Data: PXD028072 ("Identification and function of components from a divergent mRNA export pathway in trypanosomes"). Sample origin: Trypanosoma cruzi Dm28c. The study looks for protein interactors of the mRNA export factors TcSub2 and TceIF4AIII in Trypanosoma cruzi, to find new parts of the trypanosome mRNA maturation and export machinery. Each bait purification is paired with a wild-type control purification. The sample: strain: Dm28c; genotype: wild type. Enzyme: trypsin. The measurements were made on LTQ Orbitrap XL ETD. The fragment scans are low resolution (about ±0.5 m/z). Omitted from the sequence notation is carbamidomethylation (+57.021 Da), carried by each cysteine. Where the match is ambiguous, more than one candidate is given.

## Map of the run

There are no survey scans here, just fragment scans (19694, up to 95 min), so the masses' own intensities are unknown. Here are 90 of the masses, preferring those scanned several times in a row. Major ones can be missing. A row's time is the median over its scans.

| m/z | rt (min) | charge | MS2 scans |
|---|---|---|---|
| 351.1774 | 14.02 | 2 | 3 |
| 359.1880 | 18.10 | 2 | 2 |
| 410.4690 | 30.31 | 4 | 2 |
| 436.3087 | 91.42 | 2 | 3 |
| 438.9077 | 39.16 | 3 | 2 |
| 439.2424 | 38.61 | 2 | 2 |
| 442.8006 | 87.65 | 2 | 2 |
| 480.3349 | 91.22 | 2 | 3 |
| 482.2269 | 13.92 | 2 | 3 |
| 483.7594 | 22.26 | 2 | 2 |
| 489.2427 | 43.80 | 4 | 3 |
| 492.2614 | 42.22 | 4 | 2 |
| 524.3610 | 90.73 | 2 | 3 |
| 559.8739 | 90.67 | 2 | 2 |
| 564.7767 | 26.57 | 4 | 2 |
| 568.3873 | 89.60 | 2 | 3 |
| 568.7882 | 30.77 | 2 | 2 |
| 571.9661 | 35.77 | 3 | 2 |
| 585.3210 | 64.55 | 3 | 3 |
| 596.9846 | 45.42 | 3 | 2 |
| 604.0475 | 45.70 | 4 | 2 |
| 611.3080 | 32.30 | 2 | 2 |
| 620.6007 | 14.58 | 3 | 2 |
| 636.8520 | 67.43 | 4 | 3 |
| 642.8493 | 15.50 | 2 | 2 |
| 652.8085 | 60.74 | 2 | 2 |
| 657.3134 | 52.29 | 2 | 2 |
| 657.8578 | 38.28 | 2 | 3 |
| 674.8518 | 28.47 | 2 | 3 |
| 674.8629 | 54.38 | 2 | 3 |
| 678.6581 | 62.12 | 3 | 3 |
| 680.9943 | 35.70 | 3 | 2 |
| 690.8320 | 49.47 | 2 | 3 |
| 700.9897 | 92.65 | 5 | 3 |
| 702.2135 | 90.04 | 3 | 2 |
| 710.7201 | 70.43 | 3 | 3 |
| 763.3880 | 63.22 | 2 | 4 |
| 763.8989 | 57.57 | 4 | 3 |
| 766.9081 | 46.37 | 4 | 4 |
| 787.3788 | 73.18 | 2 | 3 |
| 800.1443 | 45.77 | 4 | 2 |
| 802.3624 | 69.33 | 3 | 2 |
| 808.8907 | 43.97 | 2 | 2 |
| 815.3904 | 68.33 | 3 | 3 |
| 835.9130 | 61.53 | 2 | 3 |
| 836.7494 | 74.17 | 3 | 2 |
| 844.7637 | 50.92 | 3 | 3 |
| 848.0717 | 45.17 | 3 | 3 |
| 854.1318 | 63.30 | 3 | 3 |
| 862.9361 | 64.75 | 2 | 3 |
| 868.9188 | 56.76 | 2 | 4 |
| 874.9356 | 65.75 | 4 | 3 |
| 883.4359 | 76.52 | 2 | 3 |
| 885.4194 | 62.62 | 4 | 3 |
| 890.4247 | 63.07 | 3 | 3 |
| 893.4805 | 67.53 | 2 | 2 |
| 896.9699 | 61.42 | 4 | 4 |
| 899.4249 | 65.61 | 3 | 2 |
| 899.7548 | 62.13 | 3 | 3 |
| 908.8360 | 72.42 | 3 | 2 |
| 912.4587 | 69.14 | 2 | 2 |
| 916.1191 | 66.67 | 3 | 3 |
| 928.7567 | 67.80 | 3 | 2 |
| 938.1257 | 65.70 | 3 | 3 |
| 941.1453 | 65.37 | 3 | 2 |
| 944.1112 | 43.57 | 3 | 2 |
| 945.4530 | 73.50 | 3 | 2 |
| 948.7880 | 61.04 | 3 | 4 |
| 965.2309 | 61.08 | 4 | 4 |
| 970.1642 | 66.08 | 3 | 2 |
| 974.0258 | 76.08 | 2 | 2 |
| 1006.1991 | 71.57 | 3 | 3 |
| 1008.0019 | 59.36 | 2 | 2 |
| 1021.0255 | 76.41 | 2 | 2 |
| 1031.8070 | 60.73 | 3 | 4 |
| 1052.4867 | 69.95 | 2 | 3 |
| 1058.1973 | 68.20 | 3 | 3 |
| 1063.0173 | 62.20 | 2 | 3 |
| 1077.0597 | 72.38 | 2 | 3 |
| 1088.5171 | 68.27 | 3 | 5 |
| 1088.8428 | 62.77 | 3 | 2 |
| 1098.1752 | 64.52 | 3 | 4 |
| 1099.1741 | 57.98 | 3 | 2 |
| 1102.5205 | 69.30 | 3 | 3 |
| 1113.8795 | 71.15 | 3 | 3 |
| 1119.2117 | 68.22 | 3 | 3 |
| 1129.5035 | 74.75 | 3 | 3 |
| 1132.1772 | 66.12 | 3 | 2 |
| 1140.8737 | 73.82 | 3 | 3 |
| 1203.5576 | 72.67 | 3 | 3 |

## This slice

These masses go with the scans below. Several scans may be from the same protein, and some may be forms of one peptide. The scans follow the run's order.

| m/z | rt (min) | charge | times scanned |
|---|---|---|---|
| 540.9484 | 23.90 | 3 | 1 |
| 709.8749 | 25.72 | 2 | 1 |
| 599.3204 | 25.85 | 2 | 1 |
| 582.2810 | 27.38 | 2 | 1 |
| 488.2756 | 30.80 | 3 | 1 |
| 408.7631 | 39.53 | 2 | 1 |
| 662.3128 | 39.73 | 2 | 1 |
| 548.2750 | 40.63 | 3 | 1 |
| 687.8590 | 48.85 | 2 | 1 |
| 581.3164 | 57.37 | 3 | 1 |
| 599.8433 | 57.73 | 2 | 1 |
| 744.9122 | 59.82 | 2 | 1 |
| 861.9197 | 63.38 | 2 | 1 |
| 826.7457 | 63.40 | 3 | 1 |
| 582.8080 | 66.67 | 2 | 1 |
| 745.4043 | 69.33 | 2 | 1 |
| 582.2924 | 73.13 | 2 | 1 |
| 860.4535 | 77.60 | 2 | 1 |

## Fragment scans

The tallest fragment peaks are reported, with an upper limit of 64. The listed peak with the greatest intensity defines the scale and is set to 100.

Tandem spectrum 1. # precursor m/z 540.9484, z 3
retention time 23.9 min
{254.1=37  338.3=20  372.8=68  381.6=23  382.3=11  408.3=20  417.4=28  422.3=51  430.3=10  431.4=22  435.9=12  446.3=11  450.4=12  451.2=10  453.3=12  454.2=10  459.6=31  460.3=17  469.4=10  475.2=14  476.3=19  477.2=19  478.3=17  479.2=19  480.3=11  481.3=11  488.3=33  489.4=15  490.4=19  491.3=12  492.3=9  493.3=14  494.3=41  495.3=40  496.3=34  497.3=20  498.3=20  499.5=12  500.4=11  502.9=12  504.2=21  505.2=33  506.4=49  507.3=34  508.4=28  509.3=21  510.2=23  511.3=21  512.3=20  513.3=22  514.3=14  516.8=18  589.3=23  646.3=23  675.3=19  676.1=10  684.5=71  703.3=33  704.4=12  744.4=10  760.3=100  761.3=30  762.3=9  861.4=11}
Likeliest peptide: RPHVGQSVGGGGGGGSVR (prob. 99%)
Labelled peaks: b2+ at 254.1, b6++ at 338.3, y11++ at 430.3, b8++ at 431.4, b9++ at 459.6, y5+ at 475.2, b10++ at 488.3, b4+ at 490.4, b11++ at 516.8, y7+ at 589.3, y8+ at 646.3, b6+ or y16-H2O++ at 675.3, y16++ at 684.5, y9+ at 703.3, y9+ M+1 at 704.4, b7-H2O+ at 744.4, y10+ at 760.3, y10+ M+1 at 761.3, b8+ at 861.4

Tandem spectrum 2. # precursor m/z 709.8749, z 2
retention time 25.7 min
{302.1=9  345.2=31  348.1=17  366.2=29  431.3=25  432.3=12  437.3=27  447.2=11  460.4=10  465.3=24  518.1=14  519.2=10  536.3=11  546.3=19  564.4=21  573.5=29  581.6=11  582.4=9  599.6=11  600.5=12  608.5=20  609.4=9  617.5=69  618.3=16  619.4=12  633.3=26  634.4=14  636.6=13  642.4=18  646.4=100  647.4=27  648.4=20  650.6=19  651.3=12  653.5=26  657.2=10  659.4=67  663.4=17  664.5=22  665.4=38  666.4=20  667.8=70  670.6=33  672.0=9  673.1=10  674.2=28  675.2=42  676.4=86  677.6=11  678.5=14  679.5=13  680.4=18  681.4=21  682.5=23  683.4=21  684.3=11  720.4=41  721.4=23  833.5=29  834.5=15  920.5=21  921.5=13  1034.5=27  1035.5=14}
Likeliest peptide: ALAQNSLSSDQKR as its M+1 isotope (prob. 99%)
Labelled peaks: b4-H2O+ at 366.2, y3+ at 431.3, y4+ at 546.3, y11++ at 617.5, y5+ at 633.3, y5+ M+1 at 634.4, b7-H2O+ at 680.4, b7-NH3+ at 681.4, y6+ at 720.4, y6+ M+1 at 721.4, y7+ at 833.5, y7+ M+1 at 834.5, y8+ at 920.5, y8+ M+1 at 921.5, y9+ at 1034.5, y9+ M+1 at 1035.5

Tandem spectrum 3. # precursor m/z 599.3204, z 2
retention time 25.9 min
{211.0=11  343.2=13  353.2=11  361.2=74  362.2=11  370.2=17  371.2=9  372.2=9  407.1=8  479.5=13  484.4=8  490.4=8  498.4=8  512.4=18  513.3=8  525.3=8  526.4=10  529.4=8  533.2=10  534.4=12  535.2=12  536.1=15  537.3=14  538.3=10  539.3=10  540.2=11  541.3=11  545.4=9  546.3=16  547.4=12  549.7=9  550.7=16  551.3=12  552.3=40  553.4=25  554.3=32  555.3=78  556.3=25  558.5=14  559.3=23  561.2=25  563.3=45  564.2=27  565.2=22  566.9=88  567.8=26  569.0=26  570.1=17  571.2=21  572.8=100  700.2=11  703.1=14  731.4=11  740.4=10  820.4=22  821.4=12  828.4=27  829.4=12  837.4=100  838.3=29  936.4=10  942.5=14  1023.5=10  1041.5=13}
Likeliest peptide: RVNPPTGDVSR (prob. 99%)
Labelled peaks: b3-NH3+ at 353.2, y3+ at 361.2, y3+ M+1 at 362.2, b3+ at 370.2, y5+ at 533.2, b5-H2O+ at 546.3, y7+ at 731.4, b8-NH3+ at 820.4, b8-NH3+ M+1 at 821.4, y8+ at 828.4, y8+ M+1 at 829.4, b8+ at 837.4, b8+ M+1 at 838.3, b9+ at 936.4, y9+ at 942.5, b10+ at 1023.5, y10+ at 1041.5

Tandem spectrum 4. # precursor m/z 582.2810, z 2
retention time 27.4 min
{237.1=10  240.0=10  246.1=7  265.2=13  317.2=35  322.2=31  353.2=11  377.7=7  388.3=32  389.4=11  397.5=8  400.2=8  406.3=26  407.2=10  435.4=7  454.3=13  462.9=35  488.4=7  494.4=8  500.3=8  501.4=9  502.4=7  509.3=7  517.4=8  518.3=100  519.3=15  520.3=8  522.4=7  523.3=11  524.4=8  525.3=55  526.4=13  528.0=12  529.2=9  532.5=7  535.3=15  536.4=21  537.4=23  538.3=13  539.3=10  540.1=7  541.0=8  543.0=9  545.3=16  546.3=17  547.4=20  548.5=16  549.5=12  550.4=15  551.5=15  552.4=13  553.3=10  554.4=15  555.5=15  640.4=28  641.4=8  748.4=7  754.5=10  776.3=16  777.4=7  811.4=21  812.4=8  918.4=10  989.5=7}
Likeliest peptide: [Gln->pyro-Glu]-QQLGNDHAAAR (prob. 99%)
Labelled peaks: b2+ at 240.0, y2+ at 246.1, y3+ at 317.2, b3+ at 353.2, y7++ at 377.7, y4+ at 388.3, y4+ M+1 at 389.4, y8++ at 406.3, y9++ at 462.9, y5+ at 525.3, y5+ M+1 at 526.4, y6+ at 640.4, y6+ M+1 at 641.4, a7+ at 748.4, y7+ at 754.5, b7+ at 776.3, b7+ M+1 at 777.4, y8+ at 811.4, y8+ M+1 at 812.4, b9+ at 918.4, b10+ at 989.5

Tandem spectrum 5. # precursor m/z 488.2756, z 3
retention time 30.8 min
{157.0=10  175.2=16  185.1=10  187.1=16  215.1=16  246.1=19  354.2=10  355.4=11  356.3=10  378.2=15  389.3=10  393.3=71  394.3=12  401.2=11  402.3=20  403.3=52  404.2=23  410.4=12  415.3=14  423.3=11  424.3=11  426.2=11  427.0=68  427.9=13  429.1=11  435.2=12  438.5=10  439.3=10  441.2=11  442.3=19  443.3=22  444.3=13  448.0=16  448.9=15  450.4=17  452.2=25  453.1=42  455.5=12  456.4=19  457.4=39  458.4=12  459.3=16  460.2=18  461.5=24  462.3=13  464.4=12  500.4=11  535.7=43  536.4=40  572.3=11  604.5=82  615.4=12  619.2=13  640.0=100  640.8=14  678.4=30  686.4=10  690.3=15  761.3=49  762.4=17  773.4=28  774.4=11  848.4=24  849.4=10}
Likeliest peptide: ALAHAVDGLKPSQR (prob. 99%)
Labelled peaks: y1+ at 175.2, b2+ at 185.1, b4+ or y7++ at 393.3, y11+++ at 403.3, y12+++ at 427.0, b5+ at 464.4, y9++ at 500.4, y10++ at 535.7, y11++ at 604.5, y5+ at 615.4, y12++ at 640.0, b7+ at 678.4, b9+ at 848.4, b9+ M+1 at 849.4

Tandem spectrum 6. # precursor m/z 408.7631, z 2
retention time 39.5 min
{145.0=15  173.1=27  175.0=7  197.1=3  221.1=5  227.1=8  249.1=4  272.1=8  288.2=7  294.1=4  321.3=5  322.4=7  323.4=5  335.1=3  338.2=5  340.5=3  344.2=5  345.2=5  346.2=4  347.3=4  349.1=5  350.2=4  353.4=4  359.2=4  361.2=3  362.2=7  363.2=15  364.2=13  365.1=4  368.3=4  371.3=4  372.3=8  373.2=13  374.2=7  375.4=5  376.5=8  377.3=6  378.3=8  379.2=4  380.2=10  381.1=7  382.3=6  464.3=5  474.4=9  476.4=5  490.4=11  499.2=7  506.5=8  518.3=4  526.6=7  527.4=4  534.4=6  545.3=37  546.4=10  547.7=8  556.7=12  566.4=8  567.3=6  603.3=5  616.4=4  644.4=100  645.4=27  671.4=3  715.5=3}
Likeliest peptide: TAVATILK (prob. 99%)
Labelled peaks: a2+ at 145.0, b2+ at 173.1, b3+ at 272.1, y3+ at 373.2, y4+ at 474.4, y5+ at 545.3, y5+ M+1 at 546.4, y6+ at 644.4, y6+ M+1 at 645.4, y7+ at 715.5

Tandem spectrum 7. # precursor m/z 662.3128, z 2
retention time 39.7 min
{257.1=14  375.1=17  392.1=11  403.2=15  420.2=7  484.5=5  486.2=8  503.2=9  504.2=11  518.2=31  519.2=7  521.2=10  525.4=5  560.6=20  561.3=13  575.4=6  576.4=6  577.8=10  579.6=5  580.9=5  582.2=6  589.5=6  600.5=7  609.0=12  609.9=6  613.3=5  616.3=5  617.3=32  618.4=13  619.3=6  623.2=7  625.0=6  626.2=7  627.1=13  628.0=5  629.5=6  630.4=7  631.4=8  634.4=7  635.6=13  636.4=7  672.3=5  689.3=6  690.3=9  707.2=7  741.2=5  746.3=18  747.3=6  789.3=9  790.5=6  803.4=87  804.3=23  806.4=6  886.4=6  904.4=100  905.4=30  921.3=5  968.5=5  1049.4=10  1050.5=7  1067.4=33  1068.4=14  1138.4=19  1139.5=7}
Likeliest peptide: ANAYTGEVDIDR (prob. 99%)
Labelled peaks: b3+ at 257.1, a4+ at 392.1, y3+ at 403.2, b4+ at 420.2, b5-H2O+ at 503.2, b5-NH3+ at 504.2, y4+ at 518.2, y4+ M+1 at 519.2, b5+ at 521.2, y5+ at 617.3, y5+ M+1 at 618.4, y11++ at 627.1, b7-H2O+ at 689.3, b7-NH3+ at 690.3, b7+ at 707.2, y6+ at 746.3, y6+ M+1 at 747.3, b8-NH3+ at 789.3, y7+ at 803.4, y7+ M+1 at 804.3, b8+ at 806.4, y8-H2O+ at 886.4, y8+ at 904.4, y8+ M+1 at 905.4, b9+ at 921.3, y9-H2O+ at 1049.4, y9+ at 1067.4, y9+ M+1 at 1068.4, y10+ at 1138.4, y10+ M+1 at 1139.5

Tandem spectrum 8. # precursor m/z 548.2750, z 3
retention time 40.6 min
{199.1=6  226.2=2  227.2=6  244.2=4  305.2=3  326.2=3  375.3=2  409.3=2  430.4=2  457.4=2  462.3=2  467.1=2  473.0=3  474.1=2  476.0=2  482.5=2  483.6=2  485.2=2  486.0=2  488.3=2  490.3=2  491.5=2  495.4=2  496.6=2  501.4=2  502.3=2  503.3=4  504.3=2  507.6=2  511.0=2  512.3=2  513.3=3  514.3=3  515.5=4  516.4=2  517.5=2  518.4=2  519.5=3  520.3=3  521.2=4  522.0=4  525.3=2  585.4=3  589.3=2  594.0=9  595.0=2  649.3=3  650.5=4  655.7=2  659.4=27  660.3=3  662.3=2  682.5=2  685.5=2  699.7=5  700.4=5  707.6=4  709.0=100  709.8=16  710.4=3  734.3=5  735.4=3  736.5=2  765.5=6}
Likeliest peptide: LLVMTDQDADGSHIK (prob. 90%)
Labelled peaks: b2+ at 227.2, b3+ at 326.2, y11++ at 594.0, y12++ at 659.4, y13++ at 709.0, y14++ at 765.5

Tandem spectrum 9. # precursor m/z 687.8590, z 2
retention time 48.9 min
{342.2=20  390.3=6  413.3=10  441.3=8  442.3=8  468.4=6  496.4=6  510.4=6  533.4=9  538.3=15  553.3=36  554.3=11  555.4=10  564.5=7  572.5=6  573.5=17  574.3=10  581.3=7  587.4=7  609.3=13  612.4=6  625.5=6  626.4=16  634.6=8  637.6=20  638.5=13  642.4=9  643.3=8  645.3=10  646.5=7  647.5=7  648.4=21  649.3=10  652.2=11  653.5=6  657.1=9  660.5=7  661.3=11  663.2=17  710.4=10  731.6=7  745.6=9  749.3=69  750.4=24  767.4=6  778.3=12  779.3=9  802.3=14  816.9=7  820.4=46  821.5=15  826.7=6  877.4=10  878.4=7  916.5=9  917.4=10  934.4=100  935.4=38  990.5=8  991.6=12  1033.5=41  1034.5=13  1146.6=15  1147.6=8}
Likeliest peptide: IDIVNATDDSLAK (prob. 99%)
Labelled peaks: b3+ at 342.2, a4+ at 413.3, b4+ at 441.3, y5+ at 533.4, b5-NH3+ at 538.3, b6-NH3+ at 609.3, b6+ at 626.4, y6+ at 648.4, y6+ M+1 at 649.3, b7-NH3+ at 710.4, y7+ at 749.3, y7+ M+1 at 750.4, y8-H2O+ at 802.3, y8+ at 820.4, y8+ M+1 at 821.5, y9-NH3+ at 917.4, y9+ at 934.4, y9+ M+1 at 935.4, y10+ at 1033.5, y10+ M+1 at 1034.5, y11+ at 1146.6, y11+ M+1 at 1147.6

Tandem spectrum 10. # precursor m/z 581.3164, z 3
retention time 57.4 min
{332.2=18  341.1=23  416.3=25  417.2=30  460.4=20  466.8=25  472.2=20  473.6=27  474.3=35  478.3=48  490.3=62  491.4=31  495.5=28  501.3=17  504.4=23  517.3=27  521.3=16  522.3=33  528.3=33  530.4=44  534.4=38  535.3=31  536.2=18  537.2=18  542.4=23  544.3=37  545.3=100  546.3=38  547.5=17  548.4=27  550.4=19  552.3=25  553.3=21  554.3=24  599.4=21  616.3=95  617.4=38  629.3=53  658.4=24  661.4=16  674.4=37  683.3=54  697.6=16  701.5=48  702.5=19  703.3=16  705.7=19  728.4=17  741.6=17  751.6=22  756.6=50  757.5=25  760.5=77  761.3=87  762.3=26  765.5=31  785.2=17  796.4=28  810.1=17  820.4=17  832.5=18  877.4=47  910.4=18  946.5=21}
Likeliest peptide: IVDEILLNASDNIANK (prob. 90%)
Labelled peaks: y3+ at 332.2, y9++ at 473.6, y10++ at 530.4, b5-H2O+ at 552.3, y6+ at 674.4, b6+ at 683.3, b14++ at 741.6, y7+ at 761.3, y7+ M+1 at 762.3, y14++ at 765.5, b7+ at 796.4, y8+ at 832.5, b8+ at 910.4, y9+ at 946.5

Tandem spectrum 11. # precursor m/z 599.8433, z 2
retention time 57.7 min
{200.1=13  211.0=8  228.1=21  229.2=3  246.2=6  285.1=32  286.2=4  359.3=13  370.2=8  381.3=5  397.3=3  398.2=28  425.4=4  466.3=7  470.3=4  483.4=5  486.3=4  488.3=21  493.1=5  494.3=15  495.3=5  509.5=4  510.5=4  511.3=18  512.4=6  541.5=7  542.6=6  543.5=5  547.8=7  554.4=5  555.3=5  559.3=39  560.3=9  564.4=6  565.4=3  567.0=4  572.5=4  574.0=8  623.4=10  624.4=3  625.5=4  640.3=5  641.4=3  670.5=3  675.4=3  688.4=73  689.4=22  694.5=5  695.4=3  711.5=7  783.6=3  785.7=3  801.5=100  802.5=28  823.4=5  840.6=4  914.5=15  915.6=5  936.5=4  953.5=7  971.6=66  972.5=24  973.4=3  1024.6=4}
Likeliest peptide: NLGLLEAELAR (prob. 99%)
Labelled peaks: a2+ at 200.1, b2-NH3+ at 211.0, b2+ at 228.1, y2+ at 246.2, b3+ at 285.1, y3+ at 359.3, a4+ at 370.2, b4-NH3+ at 381.3, b4+ at 398.2, y4-H2O+ at 470.3, y9++ at 486.3, y4+ at 488.3, b5-NH3+ at 494.3, b5-NH3+ M+1 at 495.3, b5+ at 511.3, b5+ M+1 at 512.4, y5+ at 559.3, y5+ M+1 at 560.3, b6-NH3+ at 623.4, b6-NH3+ M+1 at 624.4, b6+ at 640.3, y6+ at 688.4, y6+ M+1 at 689.4, b7-NH3+ at 694.5, b7+ at 711.5, y7+ at 801.5, y7+ M+1 at 802.5, b8-NH3+ at 823.4, y8+ at 914.5, y8+ M+1 at 915.6, b9-NH3+ at 936.5, y9+ at 971.6, y9+ M+1 at 972.5, b10+ at 1024.6

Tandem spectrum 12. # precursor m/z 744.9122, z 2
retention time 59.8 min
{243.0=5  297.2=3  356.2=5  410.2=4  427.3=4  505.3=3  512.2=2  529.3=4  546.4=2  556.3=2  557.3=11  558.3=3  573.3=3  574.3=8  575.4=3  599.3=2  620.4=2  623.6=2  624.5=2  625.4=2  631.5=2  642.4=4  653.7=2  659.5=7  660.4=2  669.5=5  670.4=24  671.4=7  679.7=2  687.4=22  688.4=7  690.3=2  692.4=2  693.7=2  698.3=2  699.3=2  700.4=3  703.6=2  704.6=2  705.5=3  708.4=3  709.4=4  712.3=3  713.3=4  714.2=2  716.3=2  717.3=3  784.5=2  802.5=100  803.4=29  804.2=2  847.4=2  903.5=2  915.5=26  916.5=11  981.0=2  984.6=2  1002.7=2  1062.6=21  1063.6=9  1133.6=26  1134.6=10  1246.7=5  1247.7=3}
Likeliest peptide: NGAIAFIPSLTAGTR (prob. 99%)
Labelled peaks: b3+ at 243.0, b4+ at 356.2, b5-NH3+ at 410.2, b5+ at 427.3, y5+ at 505.3, b6-H2O+ at 556.3, b6-NH3+ at 557.3, b6-NH3+ M+1 at 558.3, b6+ at 574.3, b6+ M+1 at 575.4, b7-H2O+ at 669.5, b7-NH3+ at 670.4, b7-NH3+ M+1 at 671.4, b7+ at 687.4, y7+ at 705.5, y8+ at 802.5, y8+ M+1 at 803.4, y9+ at 915.5, y9+ M+1 at 916.5, b10+ at 984.6, y10+ at 1062.6, y10+ M+1 at 1063.6, y11+ at 1133.6, y11+ M+1 at 1134.6, y12+ at 1246.7, y12+ M+1 at 1247.7

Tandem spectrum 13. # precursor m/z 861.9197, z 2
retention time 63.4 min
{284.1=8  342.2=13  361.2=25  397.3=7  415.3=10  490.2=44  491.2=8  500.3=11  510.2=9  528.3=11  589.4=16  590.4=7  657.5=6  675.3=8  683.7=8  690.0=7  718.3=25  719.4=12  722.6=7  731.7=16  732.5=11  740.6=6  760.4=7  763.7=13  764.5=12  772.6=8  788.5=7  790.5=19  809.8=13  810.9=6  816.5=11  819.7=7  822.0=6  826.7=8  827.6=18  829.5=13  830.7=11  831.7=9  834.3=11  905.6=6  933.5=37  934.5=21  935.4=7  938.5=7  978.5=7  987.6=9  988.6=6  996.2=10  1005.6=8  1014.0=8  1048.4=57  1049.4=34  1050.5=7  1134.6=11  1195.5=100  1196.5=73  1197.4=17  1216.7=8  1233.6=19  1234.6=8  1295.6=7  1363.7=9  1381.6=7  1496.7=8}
Likeliest peptide: LLDSVFDSQEVEWR (prob. 99%)
Labelled peaks: b3+ at 342.2, y2+ at 361.2, y3+ at 490.2, y3+ M+1 at 491.2, a5+ at 500.3, b5-H2O+ at 510.2, b5+ at 528.3, y4+ at 589.4, y4+ M+1 at 590.4, b6-H2O+ at 657.5, b6+ at 675.3, y5+ at 718.3, y5+ M+1 at 719.4, b7+ at 790.5, y6-NH3+ at 829.5, y7+ at 933.5, y7+ M+1 at 934.5, b9+ at 1005.6, y8+ at 1048.4, y8+ M+1 at 1049.4, b10+ at 1134.6, y9+ at 1195.5, y9+ M+1 at 1196.5, b11-NH3+ at 1216.7, b11+ at 1233.6, b11+ M+1 at 1234.6, y11-H2O+ at 1363.7, y11+ at 1381.6, y12+ at 1496.7

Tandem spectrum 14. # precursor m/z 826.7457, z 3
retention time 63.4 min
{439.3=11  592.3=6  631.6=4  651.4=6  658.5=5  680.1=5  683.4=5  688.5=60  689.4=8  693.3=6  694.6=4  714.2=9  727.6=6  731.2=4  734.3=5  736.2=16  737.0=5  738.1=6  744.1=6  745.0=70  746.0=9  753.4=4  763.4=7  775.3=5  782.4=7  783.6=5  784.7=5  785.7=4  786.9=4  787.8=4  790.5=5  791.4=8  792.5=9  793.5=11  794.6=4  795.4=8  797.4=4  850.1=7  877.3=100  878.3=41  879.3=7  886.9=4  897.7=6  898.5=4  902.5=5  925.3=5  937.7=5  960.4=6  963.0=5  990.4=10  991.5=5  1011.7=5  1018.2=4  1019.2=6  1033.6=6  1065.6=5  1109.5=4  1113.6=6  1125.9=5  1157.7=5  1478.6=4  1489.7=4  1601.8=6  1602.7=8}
Likeliest peptide: MAQNFTGGNNINLLIPEGQFGSR (prob. 60%) / none of these (prob. 40%)
Labelled peaks: y8++ at 439.3, b5+ at 592.3, y6+ at 651.4, b13++ at 688.5, b6+ at 693.3, y13-NH3++ at 714.2, b14++ at 745.0, b15-H2O++ at 792.5, b16++ at 850.1, y8+ at 877.3, y8+ M+1 at 878.3, y9+ at 990.4, y9+ M+1 at 991.5, b15+ at 1601.8

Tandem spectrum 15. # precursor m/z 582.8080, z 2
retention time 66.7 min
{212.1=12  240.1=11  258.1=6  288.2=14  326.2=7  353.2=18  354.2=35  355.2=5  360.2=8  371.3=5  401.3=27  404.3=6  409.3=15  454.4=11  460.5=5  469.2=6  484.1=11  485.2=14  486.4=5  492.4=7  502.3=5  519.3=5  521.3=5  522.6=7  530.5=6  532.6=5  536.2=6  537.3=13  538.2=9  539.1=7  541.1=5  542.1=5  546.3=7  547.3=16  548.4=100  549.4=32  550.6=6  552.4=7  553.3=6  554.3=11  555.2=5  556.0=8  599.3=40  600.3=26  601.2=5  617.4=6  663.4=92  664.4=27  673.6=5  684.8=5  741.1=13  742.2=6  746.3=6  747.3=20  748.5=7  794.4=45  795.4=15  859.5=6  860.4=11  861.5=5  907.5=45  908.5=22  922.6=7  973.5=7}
Likeliest peptide: QELMDFLLR (prob. 99%)
Labelled peaks: b2-H2O+ at 240.1, b2+ at 258.1, y2+ at 288.2, b3-H2O+ at 353.2, b3-NH3+ at 354.2, b3-NH3+ M+1 at 355.2, b3+ at 371.3, y3+ at 401.3, y7++ at 454.4, b4-NH3+ at 485.2, b4+ at 502.3, y4+ at 548.4, y4+ M+1 at 549.4, b5-H2O+ at 599.3, b5+ at 617.4, y5+ at 663.4, y5+ M+1 at 664.4, b6-H2O+ at 746.3, b6-NH3+ at 747.3, b6-NH3+ M+1 at 748.5, y6+ at 794.4, y6+ M+1 at 795.4, b7-H2O+ at 859.5, b7-NH3+ at 860.4, b7-NH3+ M+1 at 861.5, y7+ at 907.5, y7+ M+1 at 908.5, b8-NH3+ at 973.5

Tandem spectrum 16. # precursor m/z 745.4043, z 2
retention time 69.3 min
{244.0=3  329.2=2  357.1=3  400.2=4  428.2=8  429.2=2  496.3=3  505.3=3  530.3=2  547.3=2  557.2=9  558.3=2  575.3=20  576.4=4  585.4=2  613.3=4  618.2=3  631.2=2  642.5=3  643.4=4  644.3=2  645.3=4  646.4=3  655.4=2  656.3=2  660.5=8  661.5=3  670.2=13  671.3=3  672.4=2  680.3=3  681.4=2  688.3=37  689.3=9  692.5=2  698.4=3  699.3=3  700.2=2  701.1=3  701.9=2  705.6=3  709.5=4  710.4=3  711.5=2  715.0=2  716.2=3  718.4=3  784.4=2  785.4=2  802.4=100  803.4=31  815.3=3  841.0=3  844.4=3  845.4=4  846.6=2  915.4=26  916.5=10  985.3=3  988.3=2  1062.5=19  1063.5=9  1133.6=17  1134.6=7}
Compared with scan 12, the neutral mass is about 0.98 Da heavier. Shared peaks include that scan's y5+, y8+, y9+, y10+ and y11+.
Likeliest peptide: N[Deamidated]GAIAFIPSLTAGTR (prob. 95%)
Labelled peaks: b3+ at 244.0, a4+ at 329.2, b4+ at 357.1, a5+ at 400.2, b5+ at 428.2, b5+ M+1 at 429.2, y5+ at 505.3, a6+ at 547.3, b6-H2O+ at 557.2, b6+ at 575.3, b6+ M+1 at 576.4, y6+ at 618.2, b7-H2O+ at 670.2, b7+ at 688.3, b7+ M+1 at 689.3, y8-H2O+ at 784.4, y8+ at 802.4, y8+ M+1 at 803.4, a9+ at 844.4, y9+ at 915.4, y9+ M+1 at 916.5, y10+ at 1062.5, y10+ M+1 at 1063.5, y11+ at 1133.6, y11+ M+1 at 1134.6

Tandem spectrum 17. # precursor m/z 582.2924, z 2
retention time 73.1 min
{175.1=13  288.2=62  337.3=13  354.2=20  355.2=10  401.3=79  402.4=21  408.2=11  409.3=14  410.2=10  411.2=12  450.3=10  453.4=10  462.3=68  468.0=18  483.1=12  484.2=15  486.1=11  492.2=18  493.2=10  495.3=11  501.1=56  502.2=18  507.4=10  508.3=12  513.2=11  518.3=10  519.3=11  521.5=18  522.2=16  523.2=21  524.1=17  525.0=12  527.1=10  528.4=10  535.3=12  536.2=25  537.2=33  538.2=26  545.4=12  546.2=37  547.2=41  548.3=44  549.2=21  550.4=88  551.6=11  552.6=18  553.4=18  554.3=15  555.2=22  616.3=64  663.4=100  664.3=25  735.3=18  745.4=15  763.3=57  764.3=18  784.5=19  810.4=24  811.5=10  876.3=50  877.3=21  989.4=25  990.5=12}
Compared with scan 15, this peptide measures about 1.03 Da lighter. Shared peaks include scan 15's y2+, y3+, y4+ and y5+.
Likeliest peptide: [Gln->pyro-Glu]-QELM[Oxidation]DFLLR (prob. 99%)
Labelled peaks: y1+ at 175.1, y2+ at 288.2, b3+ at 354.2, y3+ at 401.3, y3+ M+1 at 402.4, y7++ at 462.3, b4-H2O+ at 483.1, b4+ at 501.1, b4+ M+1 at 502.2, y4+ at 548.3, y4+ M+1 at 549.2, b5+ at 616.3, y5+ at 663.4, y5+ M+1 at 664.3, b6+ at 763.3, b6+ M+1 at 764.3, y6+ at 810.4, y6+ M+1 at 811.5, b7+ at 876.3, b7+ M+1 at 877.3, b8+ at 989.4, b8+ M+1 at 990.5

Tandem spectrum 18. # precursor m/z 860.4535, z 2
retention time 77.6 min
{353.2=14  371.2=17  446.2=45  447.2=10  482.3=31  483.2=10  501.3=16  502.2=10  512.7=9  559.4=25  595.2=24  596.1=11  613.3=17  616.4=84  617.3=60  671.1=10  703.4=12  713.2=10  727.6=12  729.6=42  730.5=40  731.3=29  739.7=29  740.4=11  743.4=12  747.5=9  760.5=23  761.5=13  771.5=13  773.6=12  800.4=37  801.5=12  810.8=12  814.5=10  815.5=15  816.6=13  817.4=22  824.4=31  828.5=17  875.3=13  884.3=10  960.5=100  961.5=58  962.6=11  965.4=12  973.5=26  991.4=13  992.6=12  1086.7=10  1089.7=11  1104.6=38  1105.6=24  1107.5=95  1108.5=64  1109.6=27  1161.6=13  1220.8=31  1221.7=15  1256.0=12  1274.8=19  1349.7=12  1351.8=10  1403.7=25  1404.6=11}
Likeliest peptide: ELQELFCALGLELGK (prob. 99%)
Labelled peaks: b3-H2O+ at 353.2, b3+ at 371.2, y4+ at 446.2, y4+ M+1 at 447.2, b4-H2O+ at 482.3, y5+ at 559.4, b5+ at 613.3, y6+ at 616.4, y7+ at 729.6, y13++ at 739.7, b6-NH3+ at 743.4, b6+ at 760.5, b6+ M+1 at 761.5, y8+ at 800.4, y8+ M+1 at 801.5, y9+ at 960.5, y9+ M+1 at 961.5, b8-H2O+ at 973.5, b8+ at 991.4, b9-H2O+ at 1086.7, y10-H2O+ at 1089.7, b9+ at 1104.6, b9+ M+1 at 1105.6, y10+ at 1107.5, y10+ M+1 at 1108.5, b10+ at 1161.6, y11+ at 1220.8, y11+ M+1 at 1221.7, b11+ at 1274.8, y12+ at 1349.7, b12+ at 1403.7, b12+ M+1 at 1404.6

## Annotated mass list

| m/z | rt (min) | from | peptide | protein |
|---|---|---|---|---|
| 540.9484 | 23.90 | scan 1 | RPHVGQSVGGGGGGGSVR | TOP2 |
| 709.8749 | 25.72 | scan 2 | ALAQNSLSSDQKR as its M+1 isotope | TOP2 |
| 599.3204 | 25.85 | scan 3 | RVNPPTGDVSR | TOP2 |
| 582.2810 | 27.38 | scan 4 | [Gln->pyro-Glu]-QQLGNDHAAAR | TOP2 |
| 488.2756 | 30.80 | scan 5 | ALAHAVDGLKPSQR | TOP2 |
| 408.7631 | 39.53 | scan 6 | TAVATILK | TOP2 |
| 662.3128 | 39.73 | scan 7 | ANAYTGEVDIDR | TOP2 |
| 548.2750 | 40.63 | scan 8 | LLVMTDQDADGSHIK | TOP2 |
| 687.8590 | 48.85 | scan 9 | IDIVNATDDSLAK | TOP2 |
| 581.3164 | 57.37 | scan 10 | IVDEILLNASDNIANK | TOP2 |
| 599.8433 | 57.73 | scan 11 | NLGLLEAELAR | TOP2 |
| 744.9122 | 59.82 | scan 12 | NGAIAFIPSLTAGTR | TOP2 |
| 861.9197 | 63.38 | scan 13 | LLDSVFDSQEVEWR | TOP2 |
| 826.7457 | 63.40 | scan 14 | MAQNFTGGNNINLLIPEGQFGSR (uncertain) | TOP2, if the peptide is right |
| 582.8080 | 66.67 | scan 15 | QELMDFLLR | TOP2 |
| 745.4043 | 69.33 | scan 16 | N[Deamidated]GAIAFIPSLTAGTR | TOP2 |
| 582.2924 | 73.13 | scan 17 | [Gln->pyro-Glu]-QELM[Oxidation]DFLLR | TOP2 |
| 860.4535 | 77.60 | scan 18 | ELQELFCALGLELGK | TOP2 |

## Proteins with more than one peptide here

- Scans 1, 2, 3, 4, 5, 6, 7, 8, 9, 10, 11, 12, 13, 15, 16, 17 and 18: 15 peptides of DNA topoisomerase 2 (TOP2, P30190). These scans cover residues 58-73, 270-284, 369-377, 444-456, 483-497, 510-524, 623-636, 643-654, 680-693, 760-770, 999-1009, 1025-1037, 1110-1117, 1120-1130 and 1169-1186 of its 1232 residues. Scan 14 may belong here too.